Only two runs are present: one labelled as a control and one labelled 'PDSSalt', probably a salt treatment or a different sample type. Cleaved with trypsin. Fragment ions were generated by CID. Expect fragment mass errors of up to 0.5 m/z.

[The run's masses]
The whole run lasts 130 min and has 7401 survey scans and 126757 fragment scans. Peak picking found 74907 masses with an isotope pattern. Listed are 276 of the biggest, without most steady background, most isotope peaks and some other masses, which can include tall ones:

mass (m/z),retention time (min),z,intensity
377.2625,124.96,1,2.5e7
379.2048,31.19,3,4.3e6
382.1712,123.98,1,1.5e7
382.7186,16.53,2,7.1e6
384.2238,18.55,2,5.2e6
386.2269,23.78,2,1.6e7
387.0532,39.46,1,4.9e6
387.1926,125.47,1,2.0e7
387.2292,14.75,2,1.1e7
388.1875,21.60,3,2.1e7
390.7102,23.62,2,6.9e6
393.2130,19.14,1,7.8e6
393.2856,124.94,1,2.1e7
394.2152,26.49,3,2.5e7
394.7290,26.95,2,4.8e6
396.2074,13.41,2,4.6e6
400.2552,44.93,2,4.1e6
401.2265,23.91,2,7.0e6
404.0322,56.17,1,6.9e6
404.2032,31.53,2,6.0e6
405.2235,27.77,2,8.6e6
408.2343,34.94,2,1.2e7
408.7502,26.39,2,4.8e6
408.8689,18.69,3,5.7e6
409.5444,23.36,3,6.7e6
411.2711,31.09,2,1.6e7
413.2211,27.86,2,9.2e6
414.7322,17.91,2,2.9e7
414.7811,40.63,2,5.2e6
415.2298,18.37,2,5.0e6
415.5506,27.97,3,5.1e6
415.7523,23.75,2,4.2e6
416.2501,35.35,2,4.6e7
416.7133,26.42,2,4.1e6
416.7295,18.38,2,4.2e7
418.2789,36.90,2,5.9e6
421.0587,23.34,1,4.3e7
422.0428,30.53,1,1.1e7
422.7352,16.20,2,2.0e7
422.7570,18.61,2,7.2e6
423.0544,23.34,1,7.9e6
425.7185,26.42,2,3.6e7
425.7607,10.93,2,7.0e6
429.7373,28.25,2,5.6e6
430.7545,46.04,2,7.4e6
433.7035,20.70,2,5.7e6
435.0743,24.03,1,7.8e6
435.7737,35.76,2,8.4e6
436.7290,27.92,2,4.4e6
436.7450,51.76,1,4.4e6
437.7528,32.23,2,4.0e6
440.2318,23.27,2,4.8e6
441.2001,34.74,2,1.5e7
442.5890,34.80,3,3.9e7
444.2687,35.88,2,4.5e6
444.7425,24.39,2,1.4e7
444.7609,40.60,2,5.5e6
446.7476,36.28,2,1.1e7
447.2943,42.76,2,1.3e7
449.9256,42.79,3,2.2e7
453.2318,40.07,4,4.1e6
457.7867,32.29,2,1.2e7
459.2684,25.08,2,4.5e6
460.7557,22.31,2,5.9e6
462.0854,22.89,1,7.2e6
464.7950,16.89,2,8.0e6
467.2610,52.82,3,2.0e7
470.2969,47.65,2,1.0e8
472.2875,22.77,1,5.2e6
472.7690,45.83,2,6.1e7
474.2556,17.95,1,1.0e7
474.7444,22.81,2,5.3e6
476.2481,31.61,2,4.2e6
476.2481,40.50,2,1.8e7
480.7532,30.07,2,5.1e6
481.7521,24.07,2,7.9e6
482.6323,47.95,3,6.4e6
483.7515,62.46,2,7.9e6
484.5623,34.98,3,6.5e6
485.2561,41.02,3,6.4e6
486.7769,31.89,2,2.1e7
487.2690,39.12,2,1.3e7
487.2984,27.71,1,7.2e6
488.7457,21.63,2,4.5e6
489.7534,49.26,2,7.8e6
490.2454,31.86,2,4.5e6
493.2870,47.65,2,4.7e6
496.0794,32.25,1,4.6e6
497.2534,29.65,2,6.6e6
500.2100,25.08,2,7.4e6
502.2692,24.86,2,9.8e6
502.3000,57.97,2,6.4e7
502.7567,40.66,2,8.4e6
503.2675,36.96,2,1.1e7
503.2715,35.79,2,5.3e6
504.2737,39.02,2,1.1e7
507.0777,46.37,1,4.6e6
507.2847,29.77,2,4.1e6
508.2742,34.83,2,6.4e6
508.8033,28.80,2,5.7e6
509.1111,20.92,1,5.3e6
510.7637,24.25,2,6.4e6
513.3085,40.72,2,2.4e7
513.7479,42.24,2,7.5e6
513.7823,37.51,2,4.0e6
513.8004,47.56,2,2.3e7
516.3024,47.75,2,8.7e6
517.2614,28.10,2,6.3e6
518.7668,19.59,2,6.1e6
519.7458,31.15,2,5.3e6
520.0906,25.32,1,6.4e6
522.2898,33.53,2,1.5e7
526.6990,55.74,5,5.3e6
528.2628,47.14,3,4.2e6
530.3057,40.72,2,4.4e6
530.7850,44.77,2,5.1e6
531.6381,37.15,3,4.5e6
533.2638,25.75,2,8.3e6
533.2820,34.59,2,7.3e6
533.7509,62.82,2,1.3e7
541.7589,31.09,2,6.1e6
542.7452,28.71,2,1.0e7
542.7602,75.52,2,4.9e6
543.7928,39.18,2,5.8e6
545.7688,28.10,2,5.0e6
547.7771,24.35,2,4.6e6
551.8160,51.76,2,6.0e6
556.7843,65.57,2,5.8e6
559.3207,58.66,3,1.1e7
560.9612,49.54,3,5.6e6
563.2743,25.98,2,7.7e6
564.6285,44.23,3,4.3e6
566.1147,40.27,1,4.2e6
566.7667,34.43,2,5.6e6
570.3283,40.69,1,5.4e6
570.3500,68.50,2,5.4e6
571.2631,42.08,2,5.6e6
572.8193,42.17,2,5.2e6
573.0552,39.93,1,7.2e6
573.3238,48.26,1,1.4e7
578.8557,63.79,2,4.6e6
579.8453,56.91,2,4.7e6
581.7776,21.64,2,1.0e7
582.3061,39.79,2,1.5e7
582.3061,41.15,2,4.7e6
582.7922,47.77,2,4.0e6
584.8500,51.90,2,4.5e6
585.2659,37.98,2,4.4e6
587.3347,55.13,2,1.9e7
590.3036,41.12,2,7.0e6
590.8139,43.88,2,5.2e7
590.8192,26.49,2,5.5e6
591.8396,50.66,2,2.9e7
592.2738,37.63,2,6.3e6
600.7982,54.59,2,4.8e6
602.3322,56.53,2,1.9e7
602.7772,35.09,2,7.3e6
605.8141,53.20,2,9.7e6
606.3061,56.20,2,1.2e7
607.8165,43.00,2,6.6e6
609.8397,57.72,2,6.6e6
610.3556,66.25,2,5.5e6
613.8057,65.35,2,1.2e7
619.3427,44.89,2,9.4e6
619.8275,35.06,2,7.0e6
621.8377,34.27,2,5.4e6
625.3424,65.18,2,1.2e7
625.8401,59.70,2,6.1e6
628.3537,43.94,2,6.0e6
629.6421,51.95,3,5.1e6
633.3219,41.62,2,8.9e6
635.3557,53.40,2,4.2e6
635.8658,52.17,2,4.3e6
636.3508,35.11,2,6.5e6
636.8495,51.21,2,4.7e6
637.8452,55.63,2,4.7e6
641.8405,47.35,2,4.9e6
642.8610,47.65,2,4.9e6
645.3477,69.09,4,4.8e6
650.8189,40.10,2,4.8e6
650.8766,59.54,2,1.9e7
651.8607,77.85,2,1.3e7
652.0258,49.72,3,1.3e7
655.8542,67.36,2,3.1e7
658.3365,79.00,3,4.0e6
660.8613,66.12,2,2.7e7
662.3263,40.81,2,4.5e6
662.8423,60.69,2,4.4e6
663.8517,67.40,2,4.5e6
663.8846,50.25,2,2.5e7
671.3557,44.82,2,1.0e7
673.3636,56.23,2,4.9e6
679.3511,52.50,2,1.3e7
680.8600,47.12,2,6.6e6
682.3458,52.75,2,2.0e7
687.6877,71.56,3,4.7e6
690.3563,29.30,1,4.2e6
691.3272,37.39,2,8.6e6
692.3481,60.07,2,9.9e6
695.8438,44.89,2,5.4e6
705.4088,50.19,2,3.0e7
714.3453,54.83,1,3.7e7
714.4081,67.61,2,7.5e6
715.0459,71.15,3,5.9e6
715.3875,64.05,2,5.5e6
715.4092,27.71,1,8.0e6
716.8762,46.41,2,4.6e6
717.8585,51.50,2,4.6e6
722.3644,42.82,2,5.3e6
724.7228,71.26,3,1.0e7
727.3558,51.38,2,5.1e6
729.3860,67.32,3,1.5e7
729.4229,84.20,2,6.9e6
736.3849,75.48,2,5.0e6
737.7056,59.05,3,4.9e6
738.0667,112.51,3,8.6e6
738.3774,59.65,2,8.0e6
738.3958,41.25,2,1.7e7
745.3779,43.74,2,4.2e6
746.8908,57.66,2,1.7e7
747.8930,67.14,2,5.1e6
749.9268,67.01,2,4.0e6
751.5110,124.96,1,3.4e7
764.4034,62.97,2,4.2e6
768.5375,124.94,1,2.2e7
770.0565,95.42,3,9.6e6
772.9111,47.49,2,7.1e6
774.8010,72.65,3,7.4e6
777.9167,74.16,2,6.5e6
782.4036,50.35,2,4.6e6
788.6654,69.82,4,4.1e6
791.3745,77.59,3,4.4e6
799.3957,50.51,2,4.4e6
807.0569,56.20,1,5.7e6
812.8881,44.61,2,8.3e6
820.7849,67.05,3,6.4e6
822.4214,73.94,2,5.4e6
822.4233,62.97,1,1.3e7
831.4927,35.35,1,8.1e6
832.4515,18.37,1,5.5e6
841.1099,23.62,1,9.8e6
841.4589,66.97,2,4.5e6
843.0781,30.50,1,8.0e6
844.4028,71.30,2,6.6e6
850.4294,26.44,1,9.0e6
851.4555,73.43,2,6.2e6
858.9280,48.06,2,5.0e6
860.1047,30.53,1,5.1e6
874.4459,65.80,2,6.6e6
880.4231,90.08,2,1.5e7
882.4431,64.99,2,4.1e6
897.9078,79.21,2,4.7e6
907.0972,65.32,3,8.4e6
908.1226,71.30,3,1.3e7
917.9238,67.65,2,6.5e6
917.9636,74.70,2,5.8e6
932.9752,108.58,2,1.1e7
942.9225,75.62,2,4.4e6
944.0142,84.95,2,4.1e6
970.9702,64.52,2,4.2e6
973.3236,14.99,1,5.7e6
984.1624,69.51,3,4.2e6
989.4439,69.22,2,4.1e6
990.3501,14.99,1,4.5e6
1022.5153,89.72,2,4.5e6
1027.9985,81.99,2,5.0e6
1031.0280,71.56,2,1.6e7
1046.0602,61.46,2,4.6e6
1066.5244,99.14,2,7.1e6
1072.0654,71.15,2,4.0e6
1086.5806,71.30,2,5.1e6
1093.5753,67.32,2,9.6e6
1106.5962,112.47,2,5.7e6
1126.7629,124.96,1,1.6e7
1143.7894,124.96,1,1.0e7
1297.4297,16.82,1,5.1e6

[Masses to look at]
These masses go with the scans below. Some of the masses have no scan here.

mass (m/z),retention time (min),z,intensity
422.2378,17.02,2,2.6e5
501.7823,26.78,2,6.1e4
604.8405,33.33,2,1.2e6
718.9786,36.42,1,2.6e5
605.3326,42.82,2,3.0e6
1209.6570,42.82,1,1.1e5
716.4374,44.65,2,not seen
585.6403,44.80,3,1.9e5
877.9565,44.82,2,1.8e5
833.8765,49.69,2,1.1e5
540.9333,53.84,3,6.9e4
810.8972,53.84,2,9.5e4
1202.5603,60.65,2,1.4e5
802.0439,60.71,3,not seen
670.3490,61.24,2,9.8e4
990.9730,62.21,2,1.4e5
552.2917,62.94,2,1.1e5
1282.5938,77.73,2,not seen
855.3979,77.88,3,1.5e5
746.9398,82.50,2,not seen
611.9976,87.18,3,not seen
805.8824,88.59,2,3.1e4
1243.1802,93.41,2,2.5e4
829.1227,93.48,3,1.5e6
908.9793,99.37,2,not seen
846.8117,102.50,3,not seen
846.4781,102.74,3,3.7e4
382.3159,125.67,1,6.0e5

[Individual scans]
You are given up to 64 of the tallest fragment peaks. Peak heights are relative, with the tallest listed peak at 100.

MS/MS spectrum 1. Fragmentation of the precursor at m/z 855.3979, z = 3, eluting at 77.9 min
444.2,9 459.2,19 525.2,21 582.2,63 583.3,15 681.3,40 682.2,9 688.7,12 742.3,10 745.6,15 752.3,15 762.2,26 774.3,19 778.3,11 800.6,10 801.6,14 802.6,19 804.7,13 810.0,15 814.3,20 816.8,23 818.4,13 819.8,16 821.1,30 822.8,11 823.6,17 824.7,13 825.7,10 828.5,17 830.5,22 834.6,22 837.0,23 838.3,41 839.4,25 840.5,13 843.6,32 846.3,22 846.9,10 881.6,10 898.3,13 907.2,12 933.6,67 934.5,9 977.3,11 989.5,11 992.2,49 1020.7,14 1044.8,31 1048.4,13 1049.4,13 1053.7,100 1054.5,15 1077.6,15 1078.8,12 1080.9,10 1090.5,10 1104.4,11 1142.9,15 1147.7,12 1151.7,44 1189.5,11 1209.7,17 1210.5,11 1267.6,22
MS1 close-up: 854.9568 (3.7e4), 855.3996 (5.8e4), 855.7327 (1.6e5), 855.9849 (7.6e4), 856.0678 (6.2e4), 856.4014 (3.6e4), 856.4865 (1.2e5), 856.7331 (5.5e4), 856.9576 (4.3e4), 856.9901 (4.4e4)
Best match: DFPVPYVNSAVEEDYSAVGGGYTK
Confidence: good, 90%
Ions assigned: 1053.7 y20(2+); 933.6 b17-H2O(2+); 582.2 y6; 992.2 b18(2+); 1151.7 y22(2+); 681.3 y7; 839.4 y9; 816.8 y16(2+); 525.2 y5; 459.2 b4; 1209.7 b23(2+); 752.3 y8; 583.3 y6 iso1; 1077.6 b21(2+); 1020.7 b19(2+); 818.4 b7; 840.5 y9 iso1; 1189.5 b11; 1090.5 b10; 682.2 y7 iso1

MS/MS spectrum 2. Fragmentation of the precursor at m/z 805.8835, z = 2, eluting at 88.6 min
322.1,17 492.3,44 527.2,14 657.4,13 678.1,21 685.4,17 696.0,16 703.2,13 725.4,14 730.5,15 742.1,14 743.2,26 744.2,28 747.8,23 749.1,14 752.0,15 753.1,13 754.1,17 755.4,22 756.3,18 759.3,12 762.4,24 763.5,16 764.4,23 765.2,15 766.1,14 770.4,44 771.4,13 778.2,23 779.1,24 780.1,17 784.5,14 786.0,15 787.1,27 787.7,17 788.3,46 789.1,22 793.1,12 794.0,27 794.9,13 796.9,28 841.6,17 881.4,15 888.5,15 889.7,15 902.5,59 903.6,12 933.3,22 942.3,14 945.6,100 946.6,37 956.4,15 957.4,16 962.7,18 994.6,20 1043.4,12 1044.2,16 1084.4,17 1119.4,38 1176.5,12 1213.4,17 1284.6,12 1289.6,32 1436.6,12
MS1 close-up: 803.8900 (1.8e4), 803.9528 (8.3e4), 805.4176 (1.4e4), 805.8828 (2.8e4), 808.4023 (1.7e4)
Best match: (+42.01)-AAAAAEQDYWGLFR
Confidence: firm, 99%
Ions assigned: 770.4 b8; 492.3 y4; 1119.4 b10; 1289.6 b12; 796.9 precursor-H2O(2+); 933.3 b9; 678.1 y5 or y11(2+); 841.6 y6; 322.1 y2; 1084.4 y8; 1213.4 y9; 956.4 y7; 527.2 b6; 771.4 b8 iso1; 1176.5 b11; 1436.6 b13; 1284.6 y10

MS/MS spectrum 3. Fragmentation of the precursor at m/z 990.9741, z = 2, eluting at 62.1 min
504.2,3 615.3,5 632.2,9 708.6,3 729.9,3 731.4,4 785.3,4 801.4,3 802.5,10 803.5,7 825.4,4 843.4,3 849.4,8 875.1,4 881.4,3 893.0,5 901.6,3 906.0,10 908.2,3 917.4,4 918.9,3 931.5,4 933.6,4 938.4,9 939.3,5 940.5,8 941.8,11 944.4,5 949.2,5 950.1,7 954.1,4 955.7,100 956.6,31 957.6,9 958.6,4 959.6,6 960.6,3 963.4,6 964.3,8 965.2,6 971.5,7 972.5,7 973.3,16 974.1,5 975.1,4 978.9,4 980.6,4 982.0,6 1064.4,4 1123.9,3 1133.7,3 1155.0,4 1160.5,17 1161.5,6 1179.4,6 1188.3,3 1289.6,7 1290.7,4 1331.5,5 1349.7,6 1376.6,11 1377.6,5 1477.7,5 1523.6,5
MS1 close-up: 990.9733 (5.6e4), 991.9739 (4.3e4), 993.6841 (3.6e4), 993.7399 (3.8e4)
Best match: AVLSSFSEGDADAVQELDK
Confidence: firm, 99%
Ions assigned: 955.7 y18(2+); 1160.5 y11; 1376.6 y13; 802.5 y7; 906.0 y17(2+); 632.2 y5; 849.4 y16(2+); 971.5 y9-NH3; 1289.6 y12; 982.0 precursor-H2O(2+); 1179.4 b12; 1349.7 b14; 1377.6 y13 iso1; 1331.5 b14-H2O; 1523.6 y14; 1477.7 b15; 615.3 y5-NH3; 785.3 y7-NH3; 1290.7 y12 iso1; 1064.4 b11; 731.4 y6; 917.4 y8; 504.2 y4

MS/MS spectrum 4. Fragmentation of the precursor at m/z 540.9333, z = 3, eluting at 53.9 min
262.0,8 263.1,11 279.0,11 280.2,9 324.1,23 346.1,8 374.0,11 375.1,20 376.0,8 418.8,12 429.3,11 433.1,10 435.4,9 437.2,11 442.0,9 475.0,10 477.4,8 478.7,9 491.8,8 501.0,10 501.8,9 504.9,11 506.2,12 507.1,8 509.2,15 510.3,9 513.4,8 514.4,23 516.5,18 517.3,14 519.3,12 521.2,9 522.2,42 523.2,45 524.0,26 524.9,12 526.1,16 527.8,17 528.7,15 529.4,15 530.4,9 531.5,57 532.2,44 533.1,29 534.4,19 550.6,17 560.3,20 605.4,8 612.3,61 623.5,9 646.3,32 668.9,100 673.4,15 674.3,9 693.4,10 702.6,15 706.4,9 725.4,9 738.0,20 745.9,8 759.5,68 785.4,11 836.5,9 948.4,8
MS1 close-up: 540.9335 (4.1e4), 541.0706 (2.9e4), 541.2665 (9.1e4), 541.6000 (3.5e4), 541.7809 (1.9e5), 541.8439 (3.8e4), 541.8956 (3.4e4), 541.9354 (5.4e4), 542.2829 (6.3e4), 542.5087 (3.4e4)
Best match: HQMIDC(+57.02)YIQTLAK
Confidence: good, 90%
Ions assigned: 531.5 b8(2+); 522.2 b8-H2O(2+); 738.0 b12(2+); 560.3 y5; 702.6 b11(2+); 673.4 y6; 418.8 y7(2+); 785.4 b6; 475.0 b7(2+); 836.5 y7; 948.4 b7

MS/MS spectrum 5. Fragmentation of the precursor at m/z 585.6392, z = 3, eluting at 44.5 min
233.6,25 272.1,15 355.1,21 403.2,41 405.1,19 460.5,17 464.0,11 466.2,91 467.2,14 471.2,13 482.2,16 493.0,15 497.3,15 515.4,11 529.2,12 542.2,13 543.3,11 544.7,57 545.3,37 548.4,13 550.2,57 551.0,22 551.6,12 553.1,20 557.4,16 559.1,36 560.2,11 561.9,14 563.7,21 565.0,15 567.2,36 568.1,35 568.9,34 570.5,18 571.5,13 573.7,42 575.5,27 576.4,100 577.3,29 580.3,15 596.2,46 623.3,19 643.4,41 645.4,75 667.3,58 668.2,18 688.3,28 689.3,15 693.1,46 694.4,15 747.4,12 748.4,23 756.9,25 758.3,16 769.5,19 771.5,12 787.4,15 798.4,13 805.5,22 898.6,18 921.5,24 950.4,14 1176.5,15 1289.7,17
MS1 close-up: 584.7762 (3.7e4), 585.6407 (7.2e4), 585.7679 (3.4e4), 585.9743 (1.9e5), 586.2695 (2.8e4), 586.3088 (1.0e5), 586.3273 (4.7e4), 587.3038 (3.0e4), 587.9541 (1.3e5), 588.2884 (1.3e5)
Best match: PEAGAAVAPADPELPPPR
Confidence: firm, 99%
Ions assigned: 466.2 y4; 645.4 b14(2+); 667.3 b8; 544.7 y10(2+); 596.2 b7; 403.2 y7(2+); 233.6 y4(2+); 805.5 y7; 355.1 b4; 668.2 b8 iso1; 1289.7 b14; 272.1 y2; 1176.5 b13; 497.3 b6; 787.4 y7-H2O; 467.2 y4 iso1; 950.4 b11; 515.4 b12-H2O(2+)

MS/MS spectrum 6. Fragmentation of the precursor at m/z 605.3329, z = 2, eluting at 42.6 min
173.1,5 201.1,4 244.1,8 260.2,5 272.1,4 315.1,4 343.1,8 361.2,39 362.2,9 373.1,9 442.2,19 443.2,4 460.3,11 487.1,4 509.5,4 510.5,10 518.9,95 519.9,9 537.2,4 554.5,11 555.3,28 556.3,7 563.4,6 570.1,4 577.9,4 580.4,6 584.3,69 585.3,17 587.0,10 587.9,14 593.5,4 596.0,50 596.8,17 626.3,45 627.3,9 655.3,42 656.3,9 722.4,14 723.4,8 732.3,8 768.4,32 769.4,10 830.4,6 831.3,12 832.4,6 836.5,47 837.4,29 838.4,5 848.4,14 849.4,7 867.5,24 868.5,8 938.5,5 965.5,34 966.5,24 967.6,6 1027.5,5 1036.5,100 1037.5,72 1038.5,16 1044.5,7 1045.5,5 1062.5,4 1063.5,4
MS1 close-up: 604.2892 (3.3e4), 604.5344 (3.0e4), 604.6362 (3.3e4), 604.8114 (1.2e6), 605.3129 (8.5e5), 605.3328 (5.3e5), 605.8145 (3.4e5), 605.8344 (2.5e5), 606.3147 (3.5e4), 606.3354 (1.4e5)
Best match: N(+0.98)GAVVLAPTNPR
Confidence: good, 95%
Ions assigned: 584.3 y5; 596.0 precursor-H2O(2+); 626.3 b7; 655.3 y6; 768.4 y7; 555.3 b6; 867.5 y8; 442.2 b5; 585.3 y5 iso1; 769.4 y7 iso1; 510.5 y10-H2O(2+); 656.3 y6 iso1; 627.3 b7 iso1; 723.4 b8; 868.5 y8 iso1; 343.1 b4; 244.1 b3; 556.3 b6 iso1; 173.1 b2; 938.5 b10; 315.1 a4; 272.1 y2; 487.1 y4; 537.2 b6-H2O; 443.2 b5 iso1

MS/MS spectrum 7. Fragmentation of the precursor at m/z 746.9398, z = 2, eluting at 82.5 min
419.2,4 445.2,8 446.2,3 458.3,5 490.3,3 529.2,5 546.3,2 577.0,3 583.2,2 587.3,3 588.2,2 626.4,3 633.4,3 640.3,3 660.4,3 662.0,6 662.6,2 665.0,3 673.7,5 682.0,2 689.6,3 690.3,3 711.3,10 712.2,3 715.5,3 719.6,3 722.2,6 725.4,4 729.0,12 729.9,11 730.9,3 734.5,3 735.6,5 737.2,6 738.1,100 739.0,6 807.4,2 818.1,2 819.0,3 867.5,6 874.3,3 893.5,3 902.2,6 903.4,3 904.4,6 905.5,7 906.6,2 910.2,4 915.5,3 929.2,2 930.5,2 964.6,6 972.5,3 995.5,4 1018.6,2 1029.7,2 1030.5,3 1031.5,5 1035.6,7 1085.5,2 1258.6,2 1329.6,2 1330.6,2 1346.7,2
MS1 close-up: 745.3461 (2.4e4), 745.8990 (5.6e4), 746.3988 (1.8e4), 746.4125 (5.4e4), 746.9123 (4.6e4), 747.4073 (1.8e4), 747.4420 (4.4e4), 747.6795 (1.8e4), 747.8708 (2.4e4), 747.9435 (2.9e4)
Best match: SLLALQGPLAAPTLQ
Confidence: tentative, 60%
Ions assigned: 738.1 precursor-H2O(2+); 1035.6 b11; 867.5 y9; 964.6 b10; 529.2 y5; 458.3 y4; 995.5 y10; 893.5 b9; 626.4 b6; 1018.6 b11-NH3; 1346.7 b14; 583.2 y6-NH3

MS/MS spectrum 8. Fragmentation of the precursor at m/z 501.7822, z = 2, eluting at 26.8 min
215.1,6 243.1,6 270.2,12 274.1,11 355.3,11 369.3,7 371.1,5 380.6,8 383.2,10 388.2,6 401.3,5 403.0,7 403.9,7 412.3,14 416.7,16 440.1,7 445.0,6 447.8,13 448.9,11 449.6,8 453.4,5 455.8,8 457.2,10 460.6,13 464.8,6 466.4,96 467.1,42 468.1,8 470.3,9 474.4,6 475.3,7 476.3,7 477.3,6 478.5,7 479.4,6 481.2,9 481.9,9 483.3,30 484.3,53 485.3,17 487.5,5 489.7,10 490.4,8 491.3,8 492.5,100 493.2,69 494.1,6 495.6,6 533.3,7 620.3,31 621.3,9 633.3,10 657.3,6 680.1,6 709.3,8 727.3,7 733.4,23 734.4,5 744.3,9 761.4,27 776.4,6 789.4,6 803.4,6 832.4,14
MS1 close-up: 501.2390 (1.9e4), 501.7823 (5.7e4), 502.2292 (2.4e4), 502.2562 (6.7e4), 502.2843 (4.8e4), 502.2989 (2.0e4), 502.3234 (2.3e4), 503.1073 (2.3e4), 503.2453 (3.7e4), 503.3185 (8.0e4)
Best match: VAVLSQETR
Confidence: good, 85%
Ions assigned: 492.5 precursor-H2O(2+); 620.3 y5; 733.4 y6; 416.7 y7(2+); 832.4 y7; 270.2 b3; 355.3 a4; 383.2 b4; 470.3 b5; 621.3 y5 iso1; 709.3 b7-H2O; 533.3 y4; 727.3 b7; 388.2 y3-NH3; 734.4 y6 iso1

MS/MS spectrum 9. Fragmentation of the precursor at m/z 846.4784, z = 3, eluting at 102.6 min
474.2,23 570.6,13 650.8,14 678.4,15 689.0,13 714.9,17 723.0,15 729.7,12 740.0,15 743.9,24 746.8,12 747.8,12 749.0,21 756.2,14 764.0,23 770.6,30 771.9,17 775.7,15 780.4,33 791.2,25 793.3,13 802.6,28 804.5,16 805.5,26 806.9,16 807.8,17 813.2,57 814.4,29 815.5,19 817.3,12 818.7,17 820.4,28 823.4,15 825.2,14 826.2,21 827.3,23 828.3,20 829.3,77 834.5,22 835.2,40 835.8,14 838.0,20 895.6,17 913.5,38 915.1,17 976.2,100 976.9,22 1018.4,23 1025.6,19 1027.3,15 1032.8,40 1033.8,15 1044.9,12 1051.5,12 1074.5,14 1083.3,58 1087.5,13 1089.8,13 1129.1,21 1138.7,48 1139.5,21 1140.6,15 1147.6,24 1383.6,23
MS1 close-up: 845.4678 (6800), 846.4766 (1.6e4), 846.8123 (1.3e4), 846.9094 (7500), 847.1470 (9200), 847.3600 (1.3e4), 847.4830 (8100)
Best match: FPILVSLAALNEDQLVQVLTEPK
Confidence: firm, 99%
Ions assigned: 976.2 b18(2+); 1083.3 b20(2+); 813.2 b15(2+) or y14(2+); 1032.8 b19(2+); 913.5 y8; 770.6 b7; 814.4 y7; 1147.6 b21(2+) or y21(2+); 474.2 y4; 1383.6 b13; 815.5 y7 iso1; 1025.6 b10; 823.4 b8-H2O

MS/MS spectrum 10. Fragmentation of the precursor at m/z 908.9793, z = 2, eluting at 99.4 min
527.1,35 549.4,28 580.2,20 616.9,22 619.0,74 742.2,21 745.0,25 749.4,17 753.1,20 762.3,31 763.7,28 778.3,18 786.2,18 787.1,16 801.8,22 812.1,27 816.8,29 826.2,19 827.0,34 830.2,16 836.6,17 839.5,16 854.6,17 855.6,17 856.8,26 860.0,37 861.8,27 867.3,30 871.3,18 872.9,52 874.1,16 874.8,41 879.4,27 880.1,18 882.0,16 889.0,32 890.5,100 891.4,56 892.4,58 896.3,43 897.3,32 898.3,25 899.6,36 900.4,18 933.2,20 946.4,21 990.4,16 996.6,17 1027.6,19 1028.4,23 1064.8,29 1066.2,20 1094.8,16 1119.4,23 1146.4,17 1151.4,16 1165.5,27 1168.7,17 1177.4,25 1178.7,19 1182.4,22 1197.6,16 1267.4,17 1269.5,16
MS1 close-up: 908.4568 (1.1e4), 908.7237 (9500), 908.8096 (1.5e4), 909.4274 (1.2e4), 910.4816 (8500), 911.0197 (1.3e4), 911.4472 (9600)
Best match: (-17.03)-QGWGDLLMLANPLHLR
Confidence: good, 90%
Ions assigned: 899.6 precursor-H2O(2+); 527.1 b5; 1064.8 y9; 1165.5 b11-NH3; 1182.4 b11; 749.4 y6

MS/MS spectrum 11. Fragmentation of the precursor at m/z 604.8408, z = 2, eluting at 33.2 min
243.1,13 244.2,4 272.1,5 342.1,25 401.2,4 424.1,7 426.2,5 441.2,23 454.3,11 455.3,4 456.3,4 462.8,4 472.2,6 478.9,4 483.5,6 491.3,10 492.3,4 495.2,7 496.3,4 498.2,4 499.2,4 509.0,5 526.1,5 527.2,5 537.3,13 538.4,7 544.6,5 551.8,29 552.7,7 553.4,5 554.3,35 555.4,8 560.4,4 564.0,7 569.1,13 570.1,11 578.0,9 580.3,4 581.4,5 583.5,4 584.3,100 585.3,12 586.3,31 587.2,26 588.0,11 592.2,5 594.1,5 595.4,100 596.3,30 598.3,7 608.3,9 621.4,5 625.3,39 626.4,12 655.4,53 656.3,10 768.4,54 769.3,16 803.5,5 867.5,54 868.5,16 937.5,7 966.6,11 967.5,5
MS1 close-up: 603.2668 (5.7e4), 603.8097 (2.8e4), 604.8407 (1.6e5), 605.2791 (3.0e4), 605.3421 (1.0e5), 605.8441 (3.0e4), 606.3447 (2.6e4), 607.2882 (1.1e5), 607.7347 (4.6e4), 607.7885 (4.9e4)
Relative to scan 6, this peptide measures about 0.98 Da lighter. The peaks in common include that scan's y2, y5, y6, y7 and y8.
Best match: NGAVVLAPTNPR
Confidence: firm, 99%
Ions assigned: 595.4 precursor-H2O(2+); 584.3 y5; 867.5 y8; 768.4 y7; 655.4 y6; 625.3 b7; 554.3 b6; 342.1 b4; 441.2 b5; 868.5 y8 iso1; 769.3 y7 iso1; 537.3 b6-NH3; 243.1 b3; 585.3 y5 iso1; 626.4 b7 iso1; 966.6 y9; 656.3 y6 iso1; 608.3 b7-NH3; 555.4 b6 iso1; 424.1 b5-NH3; 937.5 b10; 967.5 y9 iso1; 272.1 y2

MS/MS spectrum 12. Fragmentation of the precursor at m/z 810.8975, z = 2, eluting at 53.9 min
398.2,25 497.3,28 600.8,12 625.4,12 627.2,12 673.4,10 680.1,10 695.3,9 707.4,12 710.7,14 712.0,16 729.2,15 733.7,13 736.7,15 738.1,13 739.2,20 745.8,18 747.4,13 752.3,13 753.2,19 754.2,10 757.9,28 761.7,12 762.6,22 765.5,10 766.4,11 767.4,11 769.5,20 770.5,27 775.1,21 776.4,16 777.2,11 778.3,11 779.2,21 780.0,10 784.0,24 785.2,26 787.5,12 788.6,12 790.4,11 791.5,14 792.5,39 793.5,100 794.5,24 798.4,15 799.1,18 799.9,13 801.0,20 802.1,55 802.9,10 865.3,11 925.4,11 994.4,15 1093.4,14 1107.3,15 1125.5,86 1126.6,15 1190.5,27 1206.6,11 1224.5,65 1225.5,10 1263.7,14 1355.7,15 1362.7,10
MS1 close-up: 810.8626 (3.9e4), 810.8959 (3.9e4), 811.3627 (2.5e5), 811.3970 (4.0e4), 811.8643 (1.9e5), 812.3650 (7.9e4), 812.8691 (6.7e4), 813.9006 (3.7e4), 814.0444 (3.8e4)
Best match: HQMIDC(+57.02)YIQTLAK
Confidence: firm, 99%
Ions assigned: 1224.5 y10; 802.1 precursor-H2O(2+); 785.2 b6; 1355.7 y11; 625.4 b5; 1206.6 y10-H2O; 1225.5 y10 iso1; 673.4 y6

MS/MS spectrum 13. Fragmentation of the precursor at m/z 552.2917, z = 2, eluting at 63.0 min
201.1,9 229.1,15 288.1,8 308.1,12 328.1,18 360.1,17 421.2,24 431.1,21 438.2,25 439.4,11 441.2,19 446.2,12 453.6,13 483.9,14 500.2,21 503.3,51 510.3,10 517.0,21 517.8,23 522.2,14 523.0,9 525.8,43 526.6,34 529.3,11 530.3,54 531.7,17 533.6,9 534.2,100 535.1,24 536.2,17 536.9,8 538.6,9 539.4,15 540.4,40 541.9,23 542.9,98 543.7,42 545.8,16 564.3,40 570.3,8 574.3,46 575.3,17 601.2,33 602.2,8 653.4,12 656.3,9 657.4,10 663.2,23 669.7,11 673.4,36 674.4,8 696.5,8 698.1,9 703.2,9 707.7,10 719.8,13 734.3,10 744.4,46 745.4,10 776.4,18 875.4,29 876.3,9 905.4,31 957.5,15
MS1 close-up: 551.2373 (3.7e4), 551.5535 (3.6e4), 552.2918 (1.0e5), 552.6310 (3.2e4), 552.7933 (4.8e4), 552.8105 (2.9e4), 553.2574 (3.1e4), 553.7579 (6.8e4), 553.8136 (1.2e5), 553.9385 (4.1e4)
Best match: DLMAVAGDALK
Confidence: firm, 99%
Ions assigned: 530.3 b5; 503.3 y5; 574.3 y6; 744.4 y8; 673.4 y7; 601.2 b6; 875.4 y9; 438.2 y9(2+); 431.1 b4; 360.1 b3; 575.3 y6 iso1; 957.5 b10; 229.1 b2; 446.2 y4; 745.4 y8 iso1; 201.1 a2; 876.3 y9 iso1; 656.3 y7-NH3; 602.2 b6 iso1; 674.4 y7 iso1

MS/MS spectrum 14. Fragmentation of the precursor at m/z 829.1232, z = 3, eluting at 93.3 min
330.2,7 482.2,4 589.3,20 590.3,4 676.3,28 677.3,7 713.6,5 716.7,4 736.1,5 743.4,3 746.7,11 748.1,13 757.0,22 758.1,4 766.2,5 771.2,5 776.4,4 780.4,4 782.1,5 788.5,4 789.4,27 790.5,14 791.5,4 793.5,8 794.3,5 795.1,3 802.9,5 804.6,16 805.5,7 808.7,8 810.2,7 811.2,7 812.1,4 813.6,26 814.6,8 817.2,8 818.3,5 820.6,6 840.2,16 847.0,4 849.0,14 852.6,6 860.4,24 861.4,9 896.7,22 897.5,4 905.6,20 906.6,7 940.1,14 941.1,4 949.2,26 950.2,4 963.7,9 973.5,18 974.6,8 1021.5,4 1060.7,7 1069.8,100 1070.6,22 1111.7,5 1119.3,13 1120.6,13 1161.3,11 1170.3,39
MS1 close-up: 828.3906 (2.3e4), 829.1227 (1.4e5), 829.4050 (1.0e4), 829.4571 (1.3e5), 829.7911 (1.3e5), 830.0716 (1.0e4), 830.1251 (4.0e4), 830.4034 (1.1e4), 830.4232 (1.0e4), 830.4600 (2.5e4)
Best match: FTVPDLRPGTLDSLLALSDDLVK
Confidence: firm, 99%
Ions assigned: 1069.8 y20(2+); 1170.3 b22(2+); 676.3 y6; 789.4 y7; 949.2 b18(2+); 813.6 b15(2+); 860.4 y8; 757.0 b14(2+); 896.7 b17-H2O(2+); 905.6 b17(2+); 589.3 y5; 973.5 y9; 804.6 b15-H2O(2+); 840.2 b16-H2O(2+); 940.1 b18-H2O(2+); 849.0 b16(2+); 790.5 y7 iso1; 1120.6 b21(2+); 748.1 b14-H2O(2+); 1119.3 y21(2+); 1161.3 b22-H2O(2+) or y22-NH3(2+); 746.7 y21(3+); 963.7 y18(2+); 861.4 y8 iso1; 974.6 y9 iso1; 677.3 y6 iso1

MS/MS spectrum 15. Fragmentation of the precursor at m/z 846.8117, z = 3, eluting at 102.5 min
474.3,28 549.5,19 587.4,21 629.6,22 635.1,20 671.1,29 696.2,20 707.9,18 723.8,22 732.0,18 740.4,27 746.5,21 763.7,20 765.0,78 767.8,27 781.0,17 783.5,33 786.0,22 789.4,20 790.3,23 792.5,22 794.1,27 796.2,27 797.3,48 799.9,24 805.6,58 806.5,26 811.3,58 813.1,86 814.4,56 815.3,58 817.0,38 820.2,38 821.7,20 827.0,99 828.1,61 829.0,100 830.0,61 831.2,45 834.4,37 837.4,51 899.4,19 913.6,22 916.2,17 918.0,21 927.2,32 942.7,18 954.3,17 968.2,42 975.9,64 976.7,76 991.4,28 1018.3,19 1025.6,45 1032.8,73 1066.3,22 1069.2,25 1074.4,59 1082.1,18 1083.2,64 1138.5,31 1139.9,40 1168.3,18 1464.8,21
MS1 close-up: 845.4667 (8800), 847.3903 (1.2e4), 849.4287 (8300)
Best match: FPILVSLAALNEDQLVQVLTEPK at M+1
Confidence: good, 90%
Ions assigned: 813.1 b15(2+); 1032.8 b19(2+); 1083.2 b20(2+); 975.9 b18(2+); 814.4 y7; 1025.6 b10; 474.3 y4; 913.6 y8; 587.4 y5; 635.1 b12(2+) or y11(2+)

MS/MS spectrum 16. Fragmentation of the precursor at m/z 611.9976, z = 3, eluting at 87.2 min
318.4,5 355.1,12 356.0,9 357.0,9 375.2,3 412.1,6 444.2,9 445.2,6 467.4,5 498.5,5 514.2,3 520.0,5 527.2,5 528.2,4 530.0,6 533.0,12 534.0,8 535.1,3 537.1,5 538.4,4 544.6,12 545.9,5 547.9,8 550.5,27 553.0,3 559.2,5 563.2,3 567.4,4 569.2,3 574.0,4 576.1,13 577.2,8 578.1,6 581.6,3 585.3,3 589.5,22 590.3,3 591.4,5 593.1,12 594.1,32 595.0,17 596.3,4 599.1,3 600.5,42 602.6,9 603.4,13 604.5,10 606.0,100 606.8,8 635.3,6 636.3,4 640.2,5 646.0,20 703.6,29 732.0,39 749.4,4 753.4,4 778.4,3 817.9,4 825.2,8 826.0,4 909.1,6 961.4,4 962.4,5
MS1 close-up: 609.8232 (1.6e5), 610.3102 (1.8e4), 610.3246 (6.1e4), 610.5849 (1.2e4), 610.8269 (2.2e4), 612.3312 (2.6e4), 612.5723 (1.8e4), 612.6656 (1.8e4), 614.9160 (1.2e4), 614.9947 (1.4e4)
Best match: QGWGDLLMLANPLHLR
Confidence: firm, 99%
Ions assigned: 606.0 precursor-H2O(3+); 600.5 b11(2+); 732.0 y13(2+); 703.6 y12(2+); 550.5 y14(3+); 589.5 y10(2+); 646.0 y11(2+); 355.1 b3-NH3; 533.0 y9(2+); 635.3 y5; 467.4 y8(2+); 749.4 y6; 538.4 y4

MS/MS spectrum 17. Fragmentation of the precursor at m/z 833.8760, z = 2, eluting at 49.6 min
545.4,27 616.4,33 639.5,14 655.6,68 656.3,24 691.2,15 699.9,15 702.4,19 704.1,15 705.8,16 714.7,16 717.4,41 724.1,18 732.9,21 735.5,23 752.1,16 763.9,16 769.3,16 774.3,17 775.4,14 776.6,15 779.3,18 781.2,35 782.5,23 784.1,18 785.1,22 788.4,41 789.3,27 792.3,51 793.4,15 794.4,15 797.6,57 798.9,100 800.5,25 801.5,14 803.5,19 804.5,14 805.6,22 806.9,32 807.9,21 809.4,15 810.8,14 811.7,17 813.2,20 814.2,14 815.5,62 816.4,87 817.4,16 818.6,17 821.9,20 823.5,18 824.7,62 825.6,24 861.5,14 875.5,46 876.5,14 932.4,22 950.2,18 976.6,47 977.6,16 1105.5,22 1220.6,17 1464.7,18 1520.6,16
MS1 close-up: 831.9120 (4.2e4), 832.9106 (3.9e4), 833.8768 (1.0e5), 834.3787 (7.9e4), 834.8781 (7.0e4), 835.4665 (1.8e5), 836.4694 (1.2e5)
Best match: AMEDDETSATALDGLK
Confidence: firm, 99%
Ions assigned: 824.7 precursor-H2O(2+); 792.3 b7; 976.6 y10; 875.5 y9; 717.4 y7; 788.4 y8; 616.4 y6; 545.4 y5; 932.4 b9-H2O; 1105.5 y11; 732.9 y14(2+); 1464.7 y14; 1220.6 y12; 774.3 b7-H2O; 1520.6 b15; 977.6 y10 iso1; 691.2 b6; 793.4 b7 iso1; 876.5 y9 iso1

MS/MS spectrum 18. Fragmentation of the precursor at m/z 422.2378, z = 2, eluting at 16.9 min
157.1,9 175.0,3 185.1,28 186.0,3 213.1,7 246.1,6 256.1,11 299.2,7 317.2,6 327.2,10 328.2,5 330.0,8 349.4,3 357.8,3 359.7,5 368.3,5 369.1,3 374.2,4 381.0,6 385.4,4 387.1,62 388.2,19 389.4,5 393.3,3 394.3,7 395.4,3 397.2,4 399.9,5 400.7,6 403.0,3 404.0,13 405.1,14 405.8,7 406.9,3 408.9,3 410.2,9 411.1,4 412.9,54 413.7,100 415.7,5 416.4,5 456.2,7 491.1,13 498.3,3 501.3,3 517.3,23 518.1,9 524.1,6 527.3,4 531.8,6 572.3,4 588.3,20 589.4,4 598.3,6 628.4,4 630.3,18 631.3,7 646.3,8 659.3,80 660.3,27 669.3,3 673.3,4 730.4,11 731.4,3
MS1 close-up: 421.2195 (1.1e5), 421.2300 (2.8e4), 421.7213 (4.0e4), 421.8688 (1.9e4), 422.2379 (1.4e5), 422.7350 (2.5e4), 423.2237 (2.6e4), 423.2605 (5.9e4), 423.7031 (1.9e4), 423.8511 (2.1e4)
Best match: IAAAEAAAR
Confidence: firm, 99%
Ions assigned: 659.3 y7; 412.9 precursor-H2O(2+); 185.1 b2; 660.3 y7 iso1; 517.3 y5; 588.3 y6; 388.2 y4; 256.1 b3; 730.4 y8; 327.2 b4; 157.1 a2 or y1-H2O; 518.1 y5 iso1; 456.2 b5; 246.1 y2; 598.3 b7; 317.2 y3; 527.3 b6; 589.4 y6 iso1; 175.0 y1; 731.4 y8 iso1; 669.3 b8

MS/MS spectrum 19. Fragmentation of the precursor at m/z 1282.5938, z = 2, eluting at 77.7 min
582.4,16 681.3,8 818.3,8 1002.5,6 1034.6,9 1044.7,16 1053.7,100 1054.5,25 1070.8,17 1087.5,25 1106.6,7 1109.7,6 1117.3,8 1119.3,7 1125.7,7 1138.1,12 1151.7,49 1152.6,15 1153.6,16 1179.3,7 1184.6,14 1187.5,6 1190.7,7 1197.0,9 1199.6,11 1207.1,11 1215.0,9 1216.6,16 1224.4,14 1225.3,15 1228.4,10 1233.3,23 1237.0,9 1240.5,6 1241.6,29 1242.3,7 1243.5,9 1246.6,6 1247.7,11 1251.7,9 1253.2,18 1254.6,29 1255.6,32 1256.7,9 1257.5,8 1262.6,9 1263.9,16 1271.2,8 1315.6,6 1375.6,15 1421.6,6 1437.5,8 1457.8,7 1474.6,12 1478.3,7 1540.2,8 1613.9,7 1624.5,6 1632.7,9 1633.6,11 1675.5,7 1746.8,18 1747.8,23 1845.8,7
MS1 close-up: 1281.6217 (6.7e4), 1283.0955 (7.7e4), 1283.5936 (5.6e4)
The same neutral mass as scan 1, in a different charge state and at about the same time. Recurring here: scan 1's b7, y6, y7, y20(2+) and y22(2+).
Best match: DFPVPYVNSAVEEDYSAVGGGYTK
Confidence: firm, 99%
Ions assigned: 1053.7 y20(2+); 1151.7 y22(2+); 1747.8 y17 iso1; 1746.8 y17; 582.4 y6; 1044.7 y20-H2O(2+); 1225.3 y23(2+); 1375.6 y13; 1474.6 y14; 1633.6 y16 iso1; 1632.7 y16; 1117.3 y11; 681.3 y7; 818.3 b7; 1845.8 y18; 1246.6 y12

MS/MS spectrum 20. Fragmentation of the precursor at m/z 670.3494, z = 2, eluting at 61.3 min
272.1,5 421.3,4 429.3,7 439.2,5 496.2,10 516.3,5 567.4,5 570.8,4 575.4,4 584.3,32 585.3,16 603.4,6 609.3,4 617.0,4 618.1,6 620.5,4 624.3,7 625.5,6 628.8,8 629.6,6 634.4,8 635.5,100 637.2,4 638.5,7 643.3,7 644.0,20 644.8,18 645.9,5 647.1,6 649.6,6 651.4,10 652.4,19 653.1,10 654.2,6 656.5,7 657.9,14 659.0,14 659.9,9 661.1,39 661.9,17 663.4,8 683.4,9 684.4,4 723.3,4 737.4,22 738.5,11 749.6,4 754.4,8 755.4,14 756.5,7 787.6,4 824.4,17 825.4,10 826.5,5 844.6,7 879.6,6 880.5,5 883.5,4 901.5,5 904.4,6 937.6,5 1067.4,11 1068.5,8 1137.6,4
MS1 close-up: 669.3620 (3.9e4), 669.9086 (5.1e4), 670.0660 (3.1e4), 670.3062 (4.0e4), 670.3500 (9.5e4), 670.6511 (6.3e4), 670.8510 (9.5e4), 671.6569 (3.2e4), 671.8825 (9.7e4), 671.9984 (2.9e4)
Best match: AMSLLSGALGYEK
Confidence: firm, 99%
Ions assigned: 661.1 precursor-H2O(2+); 737.4 y7; 824.4 y8; 738.5 y7 iso1; 496.2 y4; 825.4 y8 iso1; 663.4 y6-NH3; 844.6 b9; 603.4 b6; 272.1 b3-H2O; 516.3 b5; 901.5 b10; 439.2 y3; 937.6 y9; 609.3 y5; 421.3 y3-H2O; 883.5 b10-H2O; 1137.6 y11

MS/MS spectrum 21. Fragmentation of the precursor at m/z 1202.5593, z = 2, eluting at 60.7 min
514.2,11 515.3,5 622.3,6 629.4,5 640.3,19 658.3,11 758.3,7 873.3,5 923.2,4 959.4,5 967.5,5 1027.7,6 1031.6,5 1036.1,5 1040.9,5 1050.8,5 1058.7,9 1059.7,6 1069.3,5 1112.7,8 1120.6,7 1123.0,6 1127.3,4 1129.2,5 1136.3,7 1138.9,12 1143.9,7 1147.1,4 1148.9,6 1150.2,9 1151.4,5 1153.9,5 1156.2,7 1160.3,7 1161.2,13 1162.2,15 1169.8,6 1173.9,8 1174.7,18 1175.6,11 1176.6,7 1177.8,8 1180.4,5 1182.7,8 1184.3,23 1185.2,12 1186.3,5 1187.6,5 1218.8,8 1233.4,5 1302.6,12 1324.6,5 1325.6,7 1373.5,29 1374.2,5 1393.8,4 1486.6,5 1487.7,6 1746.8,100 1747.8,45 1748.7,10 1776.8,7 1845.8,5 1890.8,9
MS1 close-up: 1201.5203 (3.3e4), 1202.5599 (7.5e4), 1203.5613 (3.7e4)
Best match: VTGTAEVPYLADENADEDPELR
Confidence: firm, 99%
Ions assigned: 1746.8 y15; 1747.8 y15 iso1; 1373.5 y12; 640.3 b7-H2O; 1302.6 y11; 514.2 y4; 658.3 b7; 1890.8 b18; 1058.7 y9; 758.3 y6; 1059.7 y9 iso1; 515.3 y4 iso1; 1031.6 b10; 629.4 y5; 1187.6 y10; 873.3 y7; 1845.8 y16; 1486.6 y13

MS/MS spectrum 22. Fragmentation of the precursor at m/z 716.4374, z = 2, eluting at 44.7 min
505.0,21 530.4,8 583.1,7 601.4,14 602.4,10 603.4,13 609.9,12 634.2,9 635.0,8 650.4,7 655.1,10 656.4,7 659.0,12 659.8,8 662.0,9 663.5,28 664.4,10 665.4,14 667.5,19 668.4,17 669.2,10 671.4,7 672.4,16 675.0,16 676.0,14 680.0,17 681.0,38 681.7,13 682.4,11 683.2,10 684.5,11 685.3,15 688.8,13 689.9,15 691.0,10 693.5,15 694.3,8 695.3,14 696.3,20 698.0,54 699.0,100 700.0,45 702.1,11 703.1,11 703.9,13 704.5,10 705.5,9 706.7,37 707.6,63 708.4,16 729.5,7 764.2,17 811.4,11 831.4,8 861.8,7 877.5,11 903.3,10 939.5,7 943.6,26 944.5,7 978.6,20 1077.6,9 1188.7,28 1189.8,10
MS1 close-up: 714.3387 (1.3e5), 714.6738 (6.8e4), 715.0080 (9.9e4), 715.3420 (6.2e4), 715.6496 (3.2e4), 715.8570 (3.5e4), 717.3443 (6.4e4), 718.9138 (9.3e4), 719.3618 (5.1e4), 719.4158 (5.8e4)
Best match: LLAGVTIAHGGVVPK
Confidence: firm, 99%
Ions assigned: 707.6 precursor-H2O(2+); 1188.7 b13; 978.6 y10; 693.5 y7; 603.4 y13(2+); 877.5 y9; 1189.8 b13 iso1; 1077.6 y11; 694.3 y7 iso1; 650.4 b7-H2O

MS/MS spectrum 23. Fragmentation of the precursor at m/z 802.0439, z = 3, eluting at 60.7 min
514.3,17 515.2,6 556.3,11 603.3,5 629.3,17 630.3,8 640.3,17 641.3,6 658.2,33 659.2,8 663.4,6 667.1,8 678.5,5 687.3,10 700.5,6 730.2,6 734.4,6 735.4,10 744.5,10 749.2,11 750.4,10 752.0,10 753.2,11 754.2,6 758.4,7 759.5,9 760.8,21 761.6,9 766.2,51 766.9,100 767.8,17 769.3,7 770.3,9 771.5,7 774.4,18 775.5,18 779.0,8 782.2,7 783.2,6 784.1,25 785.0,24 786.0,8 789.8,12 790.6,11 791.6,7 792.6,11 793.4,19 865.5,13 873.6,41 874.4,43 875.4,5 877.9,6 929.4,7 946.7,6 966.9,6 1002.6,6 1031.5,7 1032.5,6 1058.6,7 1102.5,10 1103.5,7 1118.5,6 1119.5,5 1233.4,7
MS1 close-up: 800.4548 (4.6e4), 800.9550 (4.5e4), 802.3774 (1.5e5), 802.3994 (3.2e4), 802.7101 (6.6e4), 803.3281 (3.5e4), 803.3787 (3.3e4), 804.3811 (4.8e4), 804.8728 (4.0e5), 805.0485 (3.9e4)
Same neutral mass as scan 21, in a different charge state and at about the same time. Recurring here: scan 21's b7, b10, y4, y5, y6 and y9.
Best match: VTGTAEVPYLADENADEDPELR
Confidence: good, 90%
Ions assigned: 766.2 b15(2+); 874.4 y15(2+); 658.2 b7; 640.3 b7-H2O; 514.3 y4; 629.3 y5; 687.3 y12(2+); 1102.5 b11 or y20(2+); 659.2 b7 iso1; 630.3 y5 iso1; 1058.6 y9; 758.4 y6; 1031.5 b10; 641.3 b7-H2O iso1; 515.2 y4 iso1

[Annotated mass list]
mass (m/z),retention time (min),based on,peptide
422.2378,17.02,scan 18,IAAAEAAAR
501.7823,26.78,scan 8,VAVLSQETR
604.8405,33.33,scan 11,NGAVVLAPTNPR
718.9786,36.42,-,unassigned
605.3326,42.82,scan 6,N(+0.98)GAVVLAPTNPR
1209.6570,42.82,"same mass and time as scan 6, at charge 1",N(+0.98)GAVVLAPTNPR
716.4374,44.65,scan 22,LLAGVTIAHGGVVPK
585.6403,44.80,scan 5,PEAGAAVAPADPELPPPR
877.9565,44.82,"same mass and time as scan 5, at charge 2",PEAGAAVAPADPELPPPR
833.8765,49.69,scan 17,AMEDDETSATALDGLK
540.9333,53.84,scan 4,HQMIDC(+57.02)YIQTLAK
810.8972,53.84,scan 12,HQMIDC(+57.02)YIQTLAK
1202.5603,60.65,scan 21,VTGTAEVPYLADENADEDPELR
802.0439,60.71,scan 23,VTGTAEVPYLADENADEDPELR
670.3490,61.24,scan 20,AMSLLSGALGYEK
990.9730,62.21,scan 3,AVLSSFSEGDADAVQELDK
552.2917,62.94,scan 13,DLMAVAGDALK
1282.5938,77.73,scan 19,DFPVPYVNSAVEEDYSAVGGGYTK
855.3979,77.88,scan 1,DFPVPYVNSAVEEDYSAVGGGYTK
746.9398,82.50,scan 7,SLLALQGPLAAPTLQ (uncertain)
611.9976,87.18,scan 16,QGWGDLLMLANPLHLR
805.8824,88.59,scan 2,(+42.01)-AAAAAEQDYWGLFR
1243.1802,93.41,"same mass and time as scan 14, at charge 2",FTVPDLRPGTLDSLLALSDDLVK
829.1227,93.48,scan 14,FTVPDLRPGTLDSLLALSDDLVK
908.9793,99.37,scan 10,(-17.03)-QGWGDLLMLANPLHLR
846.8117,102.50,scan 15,FPILVSLAALNEDQLVQVLTEPK at M+1
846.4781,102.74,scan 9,FPILVSLAALNEDQLVQVLTEPK
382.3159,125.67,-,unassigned